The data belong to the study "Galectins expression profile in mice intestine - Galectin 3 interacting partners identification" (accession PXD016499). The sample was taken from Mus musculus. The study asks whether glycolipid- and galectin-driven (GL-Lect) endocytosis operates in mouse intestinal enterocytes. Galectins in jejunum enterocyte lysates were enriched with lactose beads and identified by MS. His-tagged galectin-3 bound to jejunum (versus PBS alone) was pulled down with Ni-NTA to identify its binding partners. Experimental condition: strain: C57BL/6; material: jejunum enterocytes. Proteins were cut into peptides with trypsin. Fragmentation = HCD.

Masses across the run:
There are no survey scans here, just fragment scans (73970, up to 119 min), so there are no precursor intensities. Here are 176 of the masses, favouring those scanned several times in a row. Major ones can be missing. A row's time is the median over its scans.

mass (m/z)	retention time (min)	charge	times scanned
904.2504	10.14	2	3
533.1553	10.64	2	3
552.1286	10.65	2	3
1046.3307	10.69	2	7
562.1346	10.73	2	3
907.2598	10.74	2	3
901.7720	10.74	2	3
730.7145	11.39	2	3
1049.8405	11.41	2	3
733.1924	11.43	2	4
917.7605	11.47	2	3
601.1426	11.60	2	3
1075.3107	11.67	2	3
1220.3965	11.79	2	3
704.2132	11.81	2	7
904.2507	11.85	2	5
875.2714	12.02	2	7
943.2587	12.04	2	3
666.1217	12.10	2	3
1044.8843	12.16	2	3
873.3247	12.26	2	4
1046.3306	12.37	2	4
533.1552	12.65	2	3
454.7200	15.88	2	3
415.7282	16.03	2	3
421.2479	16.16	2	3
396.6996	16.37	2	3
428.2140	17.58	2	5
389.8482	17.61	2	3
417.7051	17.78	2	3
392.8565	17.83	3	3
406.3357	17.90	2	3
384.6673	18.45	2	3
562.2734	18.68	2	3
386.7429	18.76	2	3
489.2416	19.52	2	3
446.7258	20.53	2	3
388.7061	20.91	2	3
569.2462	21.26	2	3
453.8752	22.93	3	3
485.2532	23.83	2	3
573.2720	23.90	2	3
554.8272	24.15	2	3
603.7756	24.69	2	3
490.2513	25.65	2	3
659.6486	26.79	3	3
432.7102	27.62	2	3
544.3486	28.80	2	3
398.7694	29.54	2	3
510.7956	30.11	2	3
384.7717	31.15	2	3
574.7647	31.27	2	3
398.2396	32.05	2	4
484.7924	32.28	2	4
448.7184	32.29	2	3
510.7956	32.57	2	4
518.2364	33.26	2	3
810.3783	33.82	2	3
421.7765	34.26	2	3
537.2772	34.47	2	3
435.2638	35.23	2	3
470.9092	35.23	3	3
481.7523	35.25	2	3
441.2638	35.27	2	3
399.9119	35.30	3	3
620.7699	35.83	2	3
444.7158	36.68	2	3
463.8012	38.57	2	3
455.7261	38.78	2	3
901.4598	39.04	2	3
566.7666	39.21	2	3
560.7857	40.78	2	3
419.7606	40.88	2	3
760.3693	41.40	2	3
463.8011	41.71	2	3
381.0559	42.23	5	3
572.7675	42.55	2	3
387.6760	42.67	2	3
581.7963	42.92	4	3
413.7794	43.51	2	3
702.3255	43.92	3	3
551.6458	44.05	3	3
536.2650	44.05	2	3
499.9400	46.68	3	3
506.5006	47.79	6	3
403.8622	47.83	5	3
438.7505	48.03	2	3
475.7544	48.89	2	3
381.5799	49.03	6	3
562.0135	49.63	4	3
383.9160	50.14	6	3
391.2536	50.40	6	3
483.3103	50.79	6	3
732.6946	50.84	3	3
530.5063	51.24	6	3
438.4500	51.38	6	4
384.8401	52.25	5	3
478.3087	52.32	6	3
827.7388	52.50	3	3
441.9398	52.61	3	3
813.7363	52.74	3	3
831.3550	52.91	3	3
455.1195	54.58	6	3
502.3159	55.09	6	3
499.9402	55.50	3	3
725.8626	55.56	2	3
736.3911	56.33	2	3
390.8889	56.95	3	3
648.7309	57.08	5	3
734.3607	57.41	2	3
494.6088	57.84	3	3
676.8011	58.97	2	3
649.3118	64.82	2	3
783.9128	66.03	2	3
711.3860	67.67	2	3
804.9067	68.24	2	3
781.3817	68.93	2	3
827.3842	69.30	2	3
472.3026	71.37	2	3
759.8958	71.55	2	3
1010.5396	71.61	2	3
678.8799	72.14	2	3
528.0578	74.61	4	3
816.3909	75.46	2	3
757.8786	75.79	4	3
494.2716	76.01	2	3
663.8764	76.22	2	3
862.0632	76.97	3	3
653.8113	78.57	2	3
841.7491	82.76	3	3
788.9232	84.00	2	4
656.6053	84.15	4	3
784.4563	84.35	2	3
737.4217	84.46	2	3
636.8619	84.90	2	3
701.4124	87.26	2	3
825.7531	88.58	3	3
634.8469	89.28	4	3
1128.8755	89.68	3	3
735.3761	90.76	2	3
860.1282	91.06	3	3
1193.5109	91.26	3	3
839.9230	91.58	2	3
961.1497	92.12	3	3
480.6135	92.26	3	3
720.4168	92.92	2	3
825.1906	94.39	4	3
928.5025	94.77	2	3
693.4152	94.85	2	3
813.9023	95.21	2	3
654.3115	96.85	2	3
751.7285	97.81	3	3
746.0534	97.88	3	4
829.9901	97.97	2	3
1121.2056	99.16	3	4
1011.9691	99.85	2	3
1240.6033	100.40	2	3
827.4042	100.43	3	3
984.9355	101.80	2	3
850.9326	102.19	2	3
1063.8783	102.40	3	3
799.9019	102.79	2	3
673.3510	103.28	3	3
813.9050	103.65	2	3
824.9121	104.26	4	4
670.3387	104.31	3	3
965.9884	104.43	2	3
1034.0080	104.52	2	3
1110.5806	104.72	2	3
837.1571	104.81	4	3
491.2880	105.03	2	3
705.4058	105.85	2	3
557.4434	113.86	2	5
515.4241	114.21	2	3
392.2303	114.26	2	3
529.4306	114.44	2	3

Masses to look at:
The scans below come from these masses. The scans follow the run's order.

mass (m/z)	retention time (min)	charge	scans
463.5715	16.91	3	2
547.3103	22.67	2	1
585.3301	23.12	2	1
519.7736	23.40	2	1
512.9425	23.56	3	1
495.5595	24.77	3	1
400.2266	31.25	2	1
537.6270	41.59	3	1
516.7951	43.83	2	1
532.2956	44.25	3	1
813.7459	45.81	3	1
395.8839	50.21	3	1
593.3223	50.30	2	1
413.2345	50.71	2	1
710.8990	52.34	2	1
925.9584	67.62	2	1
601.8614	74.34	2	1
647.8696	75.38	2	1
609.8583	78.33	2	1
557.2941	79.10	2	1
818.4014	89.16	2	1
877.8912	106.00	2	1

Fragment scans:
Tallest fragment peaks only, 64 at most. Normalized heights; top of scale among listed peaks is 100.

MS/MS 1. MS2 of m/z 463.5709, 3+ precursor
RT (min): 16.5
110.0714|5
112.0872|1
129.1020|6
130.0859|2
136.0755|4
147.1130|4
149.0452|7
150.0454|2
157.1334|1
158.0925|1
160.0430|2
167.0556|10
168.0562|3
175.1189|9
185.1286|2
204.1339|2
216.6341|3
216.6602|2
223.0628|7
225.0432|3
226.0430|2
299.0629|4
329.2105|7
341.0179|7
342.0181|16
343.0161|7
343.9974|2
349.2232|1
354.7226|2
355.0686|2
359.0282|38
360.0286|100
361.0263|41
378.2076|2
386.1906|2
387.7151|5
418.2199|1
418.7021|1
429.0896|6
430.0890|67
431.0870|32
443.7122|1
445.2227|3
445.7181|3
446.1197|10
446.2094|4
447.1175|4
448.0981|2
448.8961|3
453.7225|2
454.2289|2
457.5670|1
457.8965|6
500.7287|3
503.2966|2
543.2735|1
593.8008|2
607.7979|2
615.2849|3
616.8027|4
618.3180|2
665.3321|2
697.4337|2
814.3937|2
Ions assigned:
175.1189: y1
503.2966: y4
618.3180: y5
387.7151: y6 2+
445.2227: y7 2+
616.8027: y11 2+
158.0925: b3 2+
615.2849: b6
386.1906: b7 2+
443.7122: b8 2+
500.7287: b9 2+
607.7979: b11 2+
457.5670: precursor-H2O 3+
457.8965: precursor-NH3 3+
112.0872: R-NH3 immonium
Possible identities:
  RGTNADRDNLTR	90%

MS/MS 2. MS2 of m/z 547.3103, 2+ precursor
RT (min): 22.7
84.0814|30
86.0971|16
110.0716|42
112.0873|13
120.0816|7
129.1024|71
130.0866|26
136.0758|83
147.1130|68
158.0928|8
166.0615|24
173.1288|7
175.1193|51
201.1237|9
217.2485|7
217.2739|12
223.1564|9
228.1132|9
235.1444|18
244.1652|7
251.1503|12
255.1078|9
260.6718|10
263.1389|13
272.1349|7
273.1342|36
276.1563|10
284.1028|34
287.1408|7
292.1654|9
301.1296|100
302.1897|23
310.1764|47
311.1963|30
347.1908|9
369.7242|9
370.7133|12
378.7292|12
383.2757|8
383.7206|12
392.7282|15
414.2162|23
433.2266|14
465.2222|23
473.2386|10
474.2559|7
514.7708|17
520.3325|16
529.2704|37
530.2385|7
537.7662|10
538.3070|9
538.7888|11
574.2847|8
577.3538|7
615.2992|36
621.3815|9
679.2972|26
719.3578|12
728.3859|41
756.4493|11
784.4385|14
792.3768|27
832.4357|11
Ions assigned:
147.1130: y1
310.1764: y2
473.2386: y3
574.2847: y4
383.2757: b3
520.3325: b4
260.6718: b4 2+
621.3815: b5
311.1963: b5 2+
784.4385: b6
392.7282: b6 2+
474.2559: b7 2+
129.1024: y1-H2O
130.0866: y1-NH3
292.1654: y2-H2O
302.1897: b5-H2O 2+
383.7206: b6-H2O 2+
756.4493: a6
538.3070: precursor-H2O 2+
538.7888: precursor-NH3 2+
84.0814: K-NH3 immonium
86.0971: L/I immonium
110.0716: H immonium
112.0873: R-NH3 immonium
136.0758: Y immonium
Possible identities:
  RILHTYYK	99%

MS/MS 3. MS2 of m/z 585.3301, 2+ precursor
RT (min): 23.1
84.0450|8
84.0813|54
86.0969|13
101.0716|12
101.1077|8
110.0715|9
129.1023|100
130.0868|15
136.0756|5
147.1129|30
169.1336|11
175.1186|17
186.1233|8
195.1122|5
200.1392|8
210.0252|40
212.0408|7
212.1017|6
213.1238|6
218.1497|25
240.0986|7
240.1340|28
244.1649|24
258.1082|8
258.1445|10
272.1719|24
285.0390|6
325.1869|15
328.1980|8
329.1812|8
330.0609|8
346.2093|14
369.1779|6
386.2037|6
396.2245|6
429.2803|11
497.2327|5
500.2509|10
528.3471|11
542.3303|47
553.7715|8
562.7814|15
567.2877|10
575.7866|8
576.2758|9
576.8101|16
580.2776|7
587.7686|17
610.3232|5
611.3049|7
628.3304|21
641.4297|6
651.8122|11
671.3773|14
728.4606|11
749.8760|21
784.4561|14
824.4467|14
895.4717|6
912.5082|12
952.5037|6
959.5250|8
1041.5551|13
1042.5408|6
Ions assigned:
147.1129: y1
218.1497: y2
346.2093: y3
542.3303: y5
671.3773: y6
784.4561: y7
912.5082: y8
1041.5551: y9
258.1445: b2
386.2037: b3
628.3304: b5
824.4467: b7
952.5037: b8
129.1023: y1-H2O
130.0868: y1-NH3
200.1392: y2-H2O
328.1980: y3-H2O
329.1812: y3-NH3
240.1340: b2-H2O
369.1779: b3-NH3
610.3232: b5-H2O
611.3049: b5-NH3
101.1077: a1
325.1869: int(PVQ)
396.2245: int(PVQA)
84.0450: E-H2O immonium
84.0813: K-NH3 immonium
86.0969: L/I immonium
101.0716: Q immonium
Possible identities:
  KEQLEPVQAK	99%

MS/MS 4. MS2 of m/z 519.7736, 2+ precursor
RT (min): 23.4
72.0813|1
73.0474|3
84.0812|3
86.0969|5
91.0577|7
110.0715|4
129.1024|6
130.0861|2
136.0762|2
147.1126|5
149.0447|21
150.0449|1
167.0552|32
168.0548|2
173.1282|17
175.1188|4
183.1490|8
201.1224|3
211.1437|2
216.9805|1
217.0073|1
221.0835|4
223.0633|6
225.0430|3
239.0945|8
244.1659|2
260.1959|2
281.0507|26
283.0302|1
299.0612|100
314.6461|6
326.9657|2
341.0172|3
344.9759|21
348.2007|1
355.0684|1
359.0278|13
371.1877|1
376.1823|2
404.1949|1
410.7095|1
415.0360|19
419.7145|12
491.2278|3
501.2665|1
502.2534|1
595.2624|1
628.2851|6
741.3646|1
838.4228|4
Ions assigned:
147.1126: y1
244.1659: y2
404.1949: y3
491.2278: y4
628.2851: y5
314.6461: y5 2+
741.3646: y6
371.1877: y6 2+
838.4228: y7
419.7145: y7 2+
201.1224: b2
129.1024: y1-H2O
130.0861: y1-NH3
410.7095: y7-H2O 2+
173.1282: a2
84.0812: K-NH3 immonium
86.0969: L/I immonium
110.0715: H immonium
Possible identities:
  SIPIHSC[+57.0215]PK	99%

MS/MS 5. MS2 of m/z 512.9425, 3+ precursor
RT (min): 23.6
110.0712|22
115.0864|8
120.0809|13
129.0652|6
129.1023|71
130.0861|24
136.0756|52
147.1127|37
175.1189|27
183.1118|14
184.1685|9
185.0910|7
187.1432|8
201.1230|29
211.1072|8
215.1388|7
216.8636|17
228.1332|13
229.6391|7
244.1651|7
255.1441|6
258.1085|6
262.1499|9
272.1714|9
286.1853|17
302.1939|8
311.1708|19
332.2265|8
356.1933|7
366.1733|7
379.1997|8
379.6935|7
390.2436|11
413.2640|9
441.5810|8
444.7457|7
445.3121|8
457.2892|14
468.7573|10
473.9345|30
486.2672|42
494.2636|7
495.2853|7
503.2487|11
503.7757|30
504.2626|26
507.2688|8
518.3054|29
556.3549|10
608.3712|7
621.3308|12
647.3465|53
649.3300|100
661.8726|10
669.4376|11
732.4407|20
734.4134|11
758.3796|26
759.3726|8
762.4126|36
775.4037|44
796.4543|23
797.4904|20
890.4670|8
Ions assigned:
147.1127: y1
390.2436: y3
518.3054: y4
647.3465: y5
775.4037: y6
444.7457: y7 2+
486.2672: b4
649.3300: b5
762.4126: b6
890.4670: b7
129.1023: y1-H2O
130.0861: y1-NH3
286.1853: y2-NH3
758.3796: y6-NH3
379.1997: y6-H2O 2+
379.6935: y6-NH3 2+
621.3308: a5
734.4134: a6
507.2688: precursor-NH3 3+
258.1085: int(QE)
136.0756: Y immonium
Possible identities:
  SRELYLQEQSRK	99%

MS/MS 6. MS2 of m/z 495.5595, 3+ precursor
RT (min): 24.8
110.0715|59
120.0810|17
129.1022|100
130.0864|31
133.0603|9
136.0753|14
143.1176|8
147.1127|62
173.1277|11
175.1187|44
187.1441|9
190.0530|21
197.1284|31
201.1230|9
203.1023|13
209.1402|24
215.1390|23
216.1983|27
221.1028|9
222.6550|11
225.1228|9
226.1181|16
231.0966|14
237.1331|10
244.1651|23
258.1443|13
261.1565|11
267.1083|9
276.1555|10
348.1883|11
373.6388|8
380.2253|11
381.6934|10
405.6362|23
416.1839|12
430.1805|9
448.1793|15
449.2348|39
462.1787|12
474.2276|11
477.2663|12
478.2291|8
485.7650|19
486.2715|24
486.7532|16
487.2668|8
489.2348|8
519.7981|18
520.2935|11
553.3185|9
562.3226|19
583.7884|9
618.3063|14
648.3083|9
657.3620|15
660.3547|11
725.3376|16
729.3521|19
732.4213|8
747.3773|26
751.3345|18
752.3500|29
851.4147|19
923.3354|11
Ions assigned:
147.1127: y1
261.1565: y2
348.1883: y3
449.2348: y4
225.1228: y4 2+
562.3226: y5
732.4213: y7
583.7884: y10 2+
648.3083: y11 2+
190.0530: b1
405.6362: b6 2+
923.3354: b7
462.1787: b7 2+
129.1022: y1-H2O
130.0864: y1-NH3
474.2276: precursor-CH4SO 3+
110.0715: H immonium
Possible identities:
  [+42.0106]-M[+15.9949]EHHC[+57.0215]GLITSNK	99%

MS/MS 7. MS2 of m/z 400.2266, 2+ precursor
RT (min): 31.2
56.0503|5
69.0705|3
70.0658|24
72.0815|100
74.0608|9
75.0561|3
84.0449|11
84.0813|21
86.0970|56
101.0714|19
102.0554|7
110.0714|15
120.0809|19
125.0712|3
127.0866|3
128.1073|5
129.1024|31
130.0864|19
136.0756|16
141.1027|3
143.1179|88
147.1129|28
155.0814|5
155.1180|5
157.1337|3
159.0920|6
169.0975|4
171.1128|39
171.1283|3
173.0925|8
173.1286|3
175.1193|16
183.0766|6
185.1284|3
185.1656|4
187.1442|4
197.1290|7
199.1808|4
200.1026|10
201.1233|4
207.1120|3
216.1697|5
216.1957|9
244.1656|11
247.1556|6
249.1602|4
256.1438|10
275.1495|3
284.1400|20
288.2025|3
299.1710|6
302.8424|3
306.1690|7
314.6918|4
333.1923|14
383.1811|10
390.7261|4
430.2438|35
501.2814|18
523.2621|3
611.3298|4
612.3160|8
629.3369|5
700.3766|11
Ions assigned:
147.1129: y1
333.1923: y2
430.2438: y3
501.2814: y4
629.3369: y5
700.3766: y6
171.1128: b2
299.1710: b3
129.1024: y1-H2O
130.0864: y1-NH3
612.3160: y5-NH3
143.1179: a2
141.1027: int(AP-CO)
169.0975: int(AP)
200.1026: int(AQ)
256.1438: int(PW-CO)
284.1400: int(PW)
70.0658: P immonium
72.0815: V immonium
84.0449: Q-NH3 immonium
84.0813: K-NH3 immonium
101.0714: Q immonium
159.0920: W immonium
Possible identities:
  VAQAPWK	99%

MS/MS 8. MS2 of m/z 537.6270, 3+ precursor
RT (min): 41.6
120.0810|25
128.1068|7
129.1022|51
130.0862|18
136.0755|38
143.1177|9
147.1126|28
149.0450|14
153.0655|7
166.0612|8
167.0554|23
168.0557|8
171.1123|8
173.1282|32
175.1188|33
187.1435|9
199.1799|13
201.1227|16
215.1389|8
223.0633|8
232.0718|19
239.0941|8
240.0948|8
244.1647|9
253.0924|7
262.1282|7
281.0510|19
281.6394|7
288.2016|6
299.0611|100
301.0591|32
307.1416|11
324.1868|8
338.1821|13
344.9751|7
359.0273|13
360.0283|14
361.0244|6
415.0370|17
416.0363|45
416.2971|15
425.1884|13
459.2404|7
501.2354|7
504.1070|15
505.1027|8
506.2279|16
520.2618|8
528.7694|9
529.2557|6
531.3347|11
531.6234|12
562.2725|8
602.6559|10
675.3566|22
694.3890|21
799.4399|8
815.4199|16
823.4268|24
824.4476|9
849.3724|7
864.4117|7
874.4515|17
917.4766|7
Ions assigned:
175.1188: y1
288.2016: y2
416.2971: y3
694.3890: y5
823.4268: y6
562.2725: b4
281.6394: b4 2+
675.3566: b5
338.1821: b5 2+
917.4766: b7
459.2404: b7 2+
531.6234: precursor-H2O 3+
136.0755: Y immonium
Possible identities:
  [+42.0106]-HRPELIEYDKLR	50%

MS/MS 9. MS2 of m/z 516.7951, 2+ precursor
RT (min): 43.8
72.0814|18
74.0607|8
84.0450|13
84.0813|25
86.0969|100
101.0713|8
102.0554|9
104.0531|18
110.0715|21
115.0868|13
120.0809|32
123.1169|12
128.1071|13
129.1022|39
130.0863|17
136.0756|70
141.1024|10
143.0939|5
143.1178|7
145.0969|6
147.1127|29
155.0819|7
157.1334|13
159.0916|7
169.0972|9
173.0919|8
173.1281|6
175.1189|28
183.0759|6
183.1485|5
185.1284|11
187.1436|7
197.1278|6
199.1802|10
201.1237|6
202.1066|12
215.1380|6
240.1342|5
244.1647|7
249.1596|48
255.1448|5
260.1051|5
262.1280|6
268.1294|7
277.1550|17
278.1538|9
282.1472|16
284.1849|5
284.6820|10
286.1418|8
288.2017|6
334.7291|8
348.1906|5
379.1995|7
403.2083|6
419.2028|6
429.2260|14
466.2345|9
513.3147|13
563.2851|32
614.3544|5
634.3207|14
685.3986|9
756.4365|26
Ions assigned:
175.1189: y1
513.3147: y4
685.3986: y6
756.4365: y7
277.1550: b2
348.1906: b3
249.1596: a2
74.0607: T immonium
84.0450: Q-NH3 immonium
86.0969: L/I immonium
101.0713: Q immonium
136.0756: Y immonium
Possible identities:
  YLAATPLQR	75%

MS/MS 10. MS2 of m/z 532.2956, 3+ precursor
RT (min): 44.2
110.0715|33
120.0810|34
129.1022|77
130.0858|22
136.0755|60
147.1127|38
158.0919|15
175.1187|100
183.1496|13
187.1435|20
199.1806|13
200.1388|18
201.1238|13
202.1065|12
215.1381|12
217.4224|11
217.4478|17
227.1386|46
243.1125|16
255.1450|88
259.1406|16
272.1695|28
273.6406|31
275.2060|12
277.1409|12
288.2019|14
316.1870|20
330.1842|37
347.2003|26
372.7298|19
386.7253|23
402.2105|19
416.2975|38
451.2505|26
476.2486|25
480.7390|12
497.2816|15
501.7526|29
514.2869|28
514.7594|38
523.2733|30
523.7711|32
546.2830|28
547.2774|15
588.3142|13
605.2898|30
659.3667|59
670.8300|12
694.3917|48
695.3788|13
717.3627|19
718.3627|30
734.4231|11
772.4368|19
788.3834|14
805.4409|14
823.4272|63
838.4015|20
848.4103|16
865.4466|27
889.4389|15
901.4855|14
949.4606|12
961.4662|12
Ions assigned: no assignments
Possible identities: no confident match

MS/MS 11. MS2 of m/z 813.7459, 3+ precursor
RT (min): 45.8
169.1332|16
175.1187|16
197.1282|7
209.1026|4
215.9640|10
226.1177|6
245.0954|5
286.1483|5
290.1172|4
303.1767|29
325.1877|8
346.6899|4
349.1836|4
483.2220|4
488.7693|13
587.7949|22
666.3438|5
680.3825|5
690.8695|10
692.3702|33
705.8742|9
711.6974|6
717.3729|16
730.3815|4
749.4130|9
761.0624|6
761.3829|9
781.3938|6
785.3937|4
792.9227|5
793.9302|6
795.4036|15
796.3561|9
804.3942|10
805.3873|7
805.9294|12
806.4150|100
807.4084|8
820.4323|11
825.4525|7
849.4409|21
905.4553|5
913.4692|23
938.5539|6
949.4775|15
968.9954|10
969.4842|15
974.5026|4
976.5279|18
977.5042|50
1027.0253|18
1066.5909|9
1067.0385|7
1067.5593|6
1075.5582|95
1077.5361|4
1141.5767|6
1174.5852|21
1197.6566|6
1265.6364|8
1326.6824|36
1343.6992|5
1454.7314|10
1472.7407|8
Ions assigned:
175.1187: y1
349.1836: y3
692.3702: y6
346.6899: y6 2+
820.4323: y7
949.4775: y8
1077.5361: y9
1174.5852: y10
587.7949: y10 2+
849.4409: y15 2+
913.4692: y16 2+
977.5042: y17 2+
1027.0253: y18 2+
1075.5582: y19 2+
717.3729: y19 3+
290.1172: b3
969.4842: b9
1265.6364: b12
968.9954: y17-NH3 2+
1067.0385: y19-NH3 2+
1472.7407: b14-H2O
169.1332: int(PV-CO)
197.1282: int(PV)
226.1177: int(QP)
325.1877: int(PVQ)
483.2220: int(QPQE)
680.3825: int(PVQQAR)
Possible identities:
  SAMPVQQARPAQPQEQPFVSSR	99%

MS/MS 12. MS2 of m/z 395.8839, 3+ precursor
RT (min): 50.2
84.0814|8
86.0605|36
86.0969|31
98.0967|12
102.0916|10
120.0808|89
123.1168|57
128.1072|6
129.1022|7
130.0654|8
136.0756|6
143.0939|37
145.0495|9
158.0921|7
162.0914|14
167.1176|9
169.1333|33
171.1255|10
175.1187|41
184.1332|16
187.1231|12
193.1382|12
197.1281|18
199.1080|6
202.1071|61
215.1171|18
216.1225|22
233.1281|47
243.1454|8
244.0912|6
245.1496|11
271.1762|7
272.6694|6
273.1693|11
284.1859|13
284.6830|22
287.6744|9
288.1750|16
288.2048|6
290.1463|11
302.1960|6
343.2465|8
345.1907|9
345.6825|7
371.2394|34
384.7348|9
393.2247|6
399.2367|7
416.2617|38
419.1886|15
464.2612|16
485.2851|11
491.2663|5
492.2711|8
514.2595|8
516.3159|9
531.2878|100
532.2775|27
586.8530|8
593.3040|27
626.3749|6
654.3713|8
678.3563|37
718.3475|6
Ions assigned:
175.1187: y1
290.1463: y2
419.1886: y3
532.2775: y4
718.3475: y5
371.2394: b3
654.3713: b5
158.0921: y1-NH3
514.2595: y4-H2O
343.2465: a3
626.3749: a5
86.0969: L/I immonium
Possible identities:
  RTIPWLEDR	99%

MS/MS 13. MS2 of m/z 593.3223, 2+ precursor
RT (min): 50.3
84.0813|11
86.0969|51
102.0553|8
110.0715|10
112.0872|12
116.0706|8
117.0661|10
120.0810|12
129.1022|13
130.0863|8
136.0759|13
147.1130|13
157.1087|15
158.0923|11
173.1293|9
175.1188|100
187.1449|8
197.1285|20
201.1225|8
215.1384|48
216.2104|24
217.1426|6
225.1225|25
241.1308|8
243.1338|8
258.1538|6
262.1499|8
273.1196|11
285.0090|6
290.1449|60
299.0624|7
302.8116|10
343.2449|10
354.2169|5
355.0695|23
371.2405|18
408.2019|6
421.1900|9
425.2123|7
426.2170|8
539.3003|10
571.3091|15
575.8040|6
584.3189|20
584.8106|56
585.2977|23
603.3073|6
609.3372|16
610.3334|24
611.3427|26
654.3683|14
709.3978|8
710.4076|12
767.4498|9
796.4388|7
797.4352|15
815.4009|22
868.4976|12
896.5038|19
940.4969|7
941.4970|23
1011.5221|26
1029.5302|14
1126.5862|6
The same neutral mass as scan 12, at another charge and at about the same time. Shared peaks include scan 12's b3, b5, y1 and y2.
Ions assigned:
175.1188: y1
290.1449: y2
815.4009: y6
408.2019: y6 2+
1029.5302: y8
258.1538: b2
371.2405: b3
654.3683: b5
767.4498: b6
896.5038: b7
1011.5221: b8
157.1087: y1-H2O
158.0923: y1-NH3
273.1196: y2-NH3
241.1308: b2-NH3
354.2169: b3-NH3
343.2449: a3
868.4976: a7
584.3189: precursor-H2O 2+
584.8106: precursor-NH3 2+
187.1449: int(TI-CO)
197.1285: int(TI-H2O)
215.1384: int(TI)
225.1225: int(LE-H2O)
243.1338: int(LE)
86.0969: L/I immonium
102.0553: E immonium
112.0872: R-NH3 immonium
Possible identities:
  RTIPWLEDR	99%

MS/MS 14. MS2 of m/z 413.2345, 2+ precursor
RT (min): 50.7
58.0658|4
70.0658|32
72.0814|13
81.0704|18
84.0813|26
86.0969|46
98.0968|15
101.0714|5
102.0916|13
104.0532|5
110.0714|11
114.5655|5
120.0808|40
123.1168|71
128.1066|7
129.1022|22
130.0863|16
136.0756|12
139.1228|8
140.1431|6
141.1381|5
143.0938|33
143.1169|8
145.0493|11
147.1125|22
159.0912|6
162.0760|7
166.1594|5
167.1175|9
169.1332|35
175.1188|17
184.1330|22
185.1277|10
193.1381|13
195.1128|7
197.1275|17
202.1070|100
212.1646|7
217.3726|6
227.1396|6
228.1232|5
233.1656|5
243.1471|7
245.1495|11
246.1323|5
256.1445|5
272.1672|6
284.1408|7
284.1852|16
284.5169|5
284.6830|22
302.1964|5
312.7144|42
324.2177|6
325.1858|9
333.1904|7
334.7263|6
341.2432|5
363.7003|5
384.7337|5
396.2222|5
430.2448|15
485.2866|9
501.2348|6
Compared with scan 7, the neutral mass is about 26.02 Da heavier. Shared peaks include scan 7's y1, y2 and y3. Moved by the same mass: scan 7's b2 to 197.1275, b3 to 325.1858.
Ions assigned:
147.1125: y1
333.1904: y2
430.2448: y3
197.1275: b2
325.1858: b3
396.2222: b4
129.1022: y1-H2O
130.0863: y1-NH3
98.0968: a1
169.1332: a2
70.0658: P immonium
72.0814: V immonium
84.0813: K-NH3 immonium
101.0714: Q immonium
159.0912: W immonium
Possible identities:
  [+26.0157]-VAQAPWK	60%

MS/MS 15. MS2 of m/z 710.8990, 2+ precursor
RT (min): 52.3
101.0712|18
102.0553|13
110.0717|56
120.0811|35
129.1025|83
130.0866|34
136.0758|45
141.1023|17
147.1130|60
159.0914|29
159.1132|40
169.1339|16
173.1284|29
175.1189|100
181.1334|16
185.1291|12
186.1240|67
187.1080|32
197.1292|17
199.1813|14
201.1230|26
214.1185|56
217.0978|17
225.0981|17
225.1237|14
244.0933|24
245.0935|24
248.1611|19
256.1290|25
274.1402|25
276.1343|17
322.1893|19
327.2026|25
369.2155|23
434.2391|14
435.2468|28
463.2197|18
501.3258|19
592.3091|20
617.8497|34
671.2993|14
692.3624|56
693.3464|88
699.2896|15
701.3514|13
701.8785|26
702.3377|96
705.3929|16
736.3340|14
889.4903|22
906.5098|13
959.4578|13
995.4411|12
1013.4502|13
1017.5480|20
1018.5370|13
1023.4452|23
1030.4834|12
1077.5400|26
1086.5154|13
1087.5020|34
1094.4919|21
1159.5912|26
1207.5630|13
Ions assigned:
175.1189: y1
501.3258: y4
906.5098: y7
617.8497: y10 2+
187.1080: b2
274.1402: b3
889.4903: y7-NH3
1017.5480: y8-NH3
256.1290: b3-H2O
369.2155: b4-H2O
159.1132: a2
101.0712: Q immonium
102.0553: E immonium
136.0758: Y immonium
Possible identities:
  SVSIQYLEAVRR	90%

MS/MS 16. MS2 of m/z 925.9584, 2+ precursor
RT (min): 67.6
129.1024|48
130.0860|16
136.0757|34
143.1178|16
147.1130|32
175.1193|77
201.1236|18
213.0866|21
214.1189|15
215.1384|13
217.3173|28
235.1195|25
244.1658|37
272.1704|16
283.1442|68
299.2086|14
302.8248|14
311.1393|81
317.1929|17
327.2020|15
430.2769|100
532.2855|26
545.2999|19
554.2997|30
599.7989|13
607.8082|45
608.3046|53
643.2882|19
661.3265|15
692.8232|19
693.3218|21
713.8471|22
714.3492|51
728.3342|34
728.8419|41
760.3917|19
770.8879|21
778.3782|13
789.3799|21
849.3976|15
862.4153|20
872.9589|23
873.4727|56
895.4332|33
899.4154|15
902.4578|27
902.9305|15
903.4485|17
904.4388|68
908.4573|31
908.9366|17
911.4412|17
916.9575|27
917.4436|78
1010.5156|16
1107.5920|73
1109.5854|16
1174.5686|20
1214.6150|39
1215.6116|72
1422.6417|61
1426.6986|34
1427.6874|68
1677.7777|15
Ions assigned:
175.1193: y1
661.3265: y5
789.3799: y6
902.4578: y7
1214.6150: y10
607.8082: y10 2+
1426.6986: y12
713.8471: y12 2+
311.1393: b2
283.1442: a2
916.9575: precursor-NH3 2+
136.0757: Y immonium
608.3046: y10 2+ isotope
714.3492: y12 2+ isotope
1215.6116: y10 isotope
Possible identities:
  YFIPDPNTLQQEQTR picked at isotope +1	98%

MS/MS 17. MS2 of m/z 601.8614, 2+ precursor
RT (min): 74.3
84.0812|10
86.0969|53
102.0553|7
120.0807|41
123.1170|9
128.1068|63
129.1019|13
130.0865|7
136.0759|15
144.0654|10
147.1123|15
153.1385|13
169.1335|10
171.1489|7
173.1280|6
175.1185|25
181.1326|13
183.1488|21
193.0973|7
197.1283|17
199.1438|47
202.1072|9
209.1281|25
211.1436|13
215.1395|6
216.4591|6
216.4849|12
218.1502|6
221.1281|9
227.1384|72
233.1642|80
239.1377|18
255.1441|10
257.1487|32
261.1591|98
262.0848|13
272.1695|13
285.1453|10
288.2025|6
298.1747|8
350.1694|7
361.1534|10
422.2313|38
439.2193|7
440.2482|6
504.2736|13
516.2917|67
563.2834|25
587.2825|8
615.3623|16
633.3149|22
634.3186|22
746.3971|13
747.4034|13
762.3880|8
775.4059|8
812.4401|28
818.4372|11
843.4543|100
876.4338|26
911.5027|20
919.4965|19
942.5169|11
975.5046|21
Ions assigned: no assignments
Possible identities: not identified

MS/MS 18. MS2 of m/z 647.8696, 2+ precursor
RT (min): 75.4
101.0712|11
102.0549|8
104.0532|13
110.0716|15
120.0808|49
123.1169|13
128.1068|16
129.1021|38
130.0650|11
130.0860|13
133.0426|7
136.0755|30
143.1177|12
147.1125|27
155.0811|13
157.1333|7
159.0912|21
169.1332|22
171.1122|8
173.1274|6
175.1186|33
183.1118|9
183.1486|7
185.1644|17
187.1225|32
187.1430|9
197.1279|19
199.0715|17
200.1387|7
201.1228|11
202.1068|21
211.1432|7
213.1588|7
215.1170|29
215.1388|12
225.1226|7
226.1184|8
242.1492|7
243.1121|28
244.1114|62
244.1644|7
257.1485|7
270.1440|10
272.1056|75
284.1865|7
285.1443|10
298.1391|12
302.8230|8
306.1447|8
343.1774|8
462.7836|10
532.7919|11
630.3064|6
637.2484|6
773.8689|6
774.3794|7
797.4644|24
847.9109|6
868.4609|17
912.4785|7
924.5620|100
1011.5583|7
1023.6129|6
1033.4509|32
Ions assigned: no assignments
Possible identities: unknown

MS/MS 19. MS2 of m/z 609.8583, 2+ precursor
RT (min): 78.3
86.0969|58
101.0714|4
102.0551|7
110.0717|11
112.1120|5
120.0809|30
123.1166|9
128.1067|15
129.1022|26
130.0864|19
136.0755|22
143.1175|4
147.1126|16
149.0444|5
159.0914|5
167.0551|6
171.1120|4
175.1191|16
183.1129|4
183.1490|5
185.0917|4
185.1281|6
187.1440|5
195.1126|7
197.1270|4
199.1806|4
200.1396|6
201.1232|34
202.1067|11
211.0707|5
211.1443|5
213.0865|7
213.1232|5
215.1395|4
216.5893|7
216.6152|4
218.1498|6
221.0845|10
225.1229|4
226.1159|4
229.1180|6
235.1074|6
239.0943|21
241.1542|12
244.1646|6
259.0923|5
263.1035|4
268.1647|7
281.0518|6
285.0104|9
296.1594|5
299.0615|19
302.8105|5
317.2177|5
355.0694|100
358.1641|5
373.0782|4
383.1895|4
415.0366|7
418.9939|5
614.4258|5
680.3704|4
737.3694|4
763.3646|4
Ions assigned:
147.1126: y1
218.1498: y2
317.2177: y3
614.4258: y6
213.1232: b2
129.1022: y1-H2O
130.0864: y1-NH3
200.1396: y2-H2O
201.1232: y2-NH3
195.1126: b2-H2O
296.1594: b3-H2O
128.1067: a1
185.1281: a2
86.0969: L/I immonium
101.0714: Q immonium
136.0755: Y immonium
Possible identities:
  [+42.0106]-IGTYQLAIVAK	80%

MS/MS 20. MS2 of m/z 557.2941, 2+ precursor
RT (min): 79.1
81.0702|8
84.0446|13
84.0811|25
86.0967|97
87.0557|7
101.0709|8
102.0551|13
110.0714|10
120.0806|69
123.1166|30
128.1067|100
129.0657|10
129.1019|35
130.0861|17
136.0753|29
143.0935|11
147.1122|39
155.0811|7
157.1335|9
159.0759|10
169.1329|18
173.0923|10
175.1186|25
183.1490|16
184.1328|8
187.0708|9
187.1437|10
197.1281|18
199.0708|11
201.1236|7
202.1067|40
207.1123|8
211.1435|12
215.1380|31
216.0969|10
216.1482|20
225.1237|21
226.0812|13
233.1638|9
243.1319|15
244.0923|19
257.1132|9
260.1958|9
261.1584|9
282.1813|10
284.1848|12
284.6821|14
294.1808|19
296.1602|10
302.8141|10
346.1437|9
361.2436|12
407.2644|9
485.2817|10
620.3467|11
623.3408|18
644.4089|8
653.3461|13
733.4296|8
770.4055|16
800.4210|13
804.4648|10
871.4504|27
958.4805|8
Ions assigned:
147.1122: y1
260.1958: y2
361.2436: y3
653.3461: y5
800.4210: y6
871.4504: y7
958.4805: y8
243.1319: b2
129.1019: y1-H2O
130.0861: y1-NH3
225.1237: b2-H2O
296.1602: b3-H2O
128.1067: a1
215.1380: a2
159.0759: int(SA)
84.0446: E-H2O immonium
84.0811: K-NH3 immonium
86.0967: L/I immonium
102.0551: E immonium
120.0806: F immonium
136.0753: Y immonium
Possible identities:
  [+42.0106]-LSAFYETLK	85%

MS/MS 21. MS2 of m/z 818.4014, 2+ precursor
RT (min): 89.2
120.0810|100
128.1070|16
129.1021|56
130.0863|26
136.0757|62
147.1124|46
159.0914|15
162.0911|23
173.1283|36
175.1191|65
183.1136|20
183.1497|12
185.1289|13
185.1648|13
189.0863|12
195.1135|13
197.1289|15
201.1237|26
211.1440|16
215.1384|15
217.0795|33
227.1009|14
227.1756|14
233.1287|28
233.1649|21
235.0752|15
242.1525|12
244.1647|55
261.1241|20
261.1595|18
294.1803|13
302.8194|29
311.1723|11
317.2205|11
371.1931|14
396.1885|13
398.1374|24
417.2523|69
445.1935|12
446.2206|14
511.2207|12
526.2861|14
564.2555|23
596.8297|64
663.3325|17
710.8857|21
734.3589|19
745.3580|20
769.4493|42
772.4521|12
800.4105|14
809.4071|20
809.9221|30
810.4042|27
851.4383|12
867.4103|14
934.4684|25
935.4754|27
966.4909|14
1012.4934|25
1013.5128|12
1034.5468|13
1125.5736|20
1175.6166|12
Ions assigned:
147.1124: y1
317.2205: y3
1012.4934: y8
1125.5736: y9
235.0752: b2
398.1374: b3
511.2207: b4
129.1021: y1-H2O
130.0863: y1-NH3
136.0757: Y immonium
Possible identities:
  M[+15.9949]SYLLYQMLC[+57.0215]GIK	99%

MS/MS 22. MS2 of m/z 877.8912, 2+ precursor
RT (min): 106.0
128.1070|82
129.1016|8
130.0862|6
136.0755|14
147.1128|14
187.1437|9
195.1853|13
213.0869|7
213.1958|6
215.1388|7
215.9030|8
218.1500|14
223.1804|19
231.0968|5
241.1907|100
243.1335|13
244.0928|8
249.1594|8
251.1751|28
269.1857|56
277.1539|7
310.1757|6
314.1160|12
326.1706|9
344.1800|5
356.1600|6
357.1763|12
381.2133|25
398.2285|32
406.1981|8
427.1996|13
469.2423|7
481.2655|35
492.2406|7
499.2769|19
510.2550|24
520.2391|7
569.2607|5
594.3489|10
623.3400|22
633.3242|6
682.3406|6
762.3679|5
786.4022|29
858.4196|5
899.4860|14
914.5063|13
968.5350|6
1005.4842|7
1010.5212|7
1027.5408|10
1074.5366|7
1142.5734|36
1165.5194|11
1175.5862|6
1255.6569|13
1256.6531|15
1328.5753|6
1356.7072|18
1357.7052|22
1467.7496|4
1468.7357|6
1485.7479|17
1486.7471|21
Ions assigned:
147.1128: y1
310.1757: y2
858.4196: y6
1005.4842: y7
1165.5194: y8
1328.5753: y9
314.1160: b3
427.1996: b4
129.1016: y1-H2O
130.0862: y1-NH3
136.0755: Y immonium
Possible identities:
  C[+39.9949]AVLYC[+57.0215]FQC[+57.0215]FLYK	40%

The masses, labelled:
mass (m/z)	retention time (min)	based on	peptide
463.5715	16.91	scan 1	RGTNADRDNLTR
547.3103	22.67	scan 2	RILHTYYK
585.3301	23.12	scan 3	KEQLEPVQAK
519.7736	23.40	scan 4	SIPIHSC[+57.0215]PK
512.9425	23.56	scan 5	SRELYLQEQSRK
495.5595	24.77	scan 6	[+42.0106]-M[+15.9949]EHHC[+57.0215]GLITSNK
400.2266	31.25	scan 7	VAQAPWK
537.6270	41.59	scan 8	[+42.0106]-HRPELIEYDKLR (only a guess)
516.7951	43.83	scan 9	YLAATPLQR (uncertain)
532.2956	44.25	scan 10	unknown
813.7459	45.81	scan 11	SAMPVQQARPAQPQEQPFVSSR
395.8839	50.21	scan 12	RTIPWLEDR
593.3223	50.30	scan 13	RTIPWLEDR
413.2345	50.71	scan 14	[+26.0157]-VAQAPWK (uncertain)
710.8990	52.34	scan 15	SVSIQYLEAVRR
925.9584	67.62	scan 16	YFIPDPNTLQQEQTR picked at isotope +1
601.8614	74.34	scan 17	unknown
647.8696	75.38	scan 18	unknown
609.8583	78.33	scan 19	[+42.0106]-IGTYQLAIVAK (uncertain)
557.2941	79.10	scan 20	[+42.0106]-LSAFYETLK
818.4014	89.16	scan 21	M[+15.9949]SYLLYQMLC[+57.0215]GIK
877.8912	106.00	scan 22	C[+39.9949]AVLYC[+57.0215]FQC[+57.0215]FLYK (only a guess)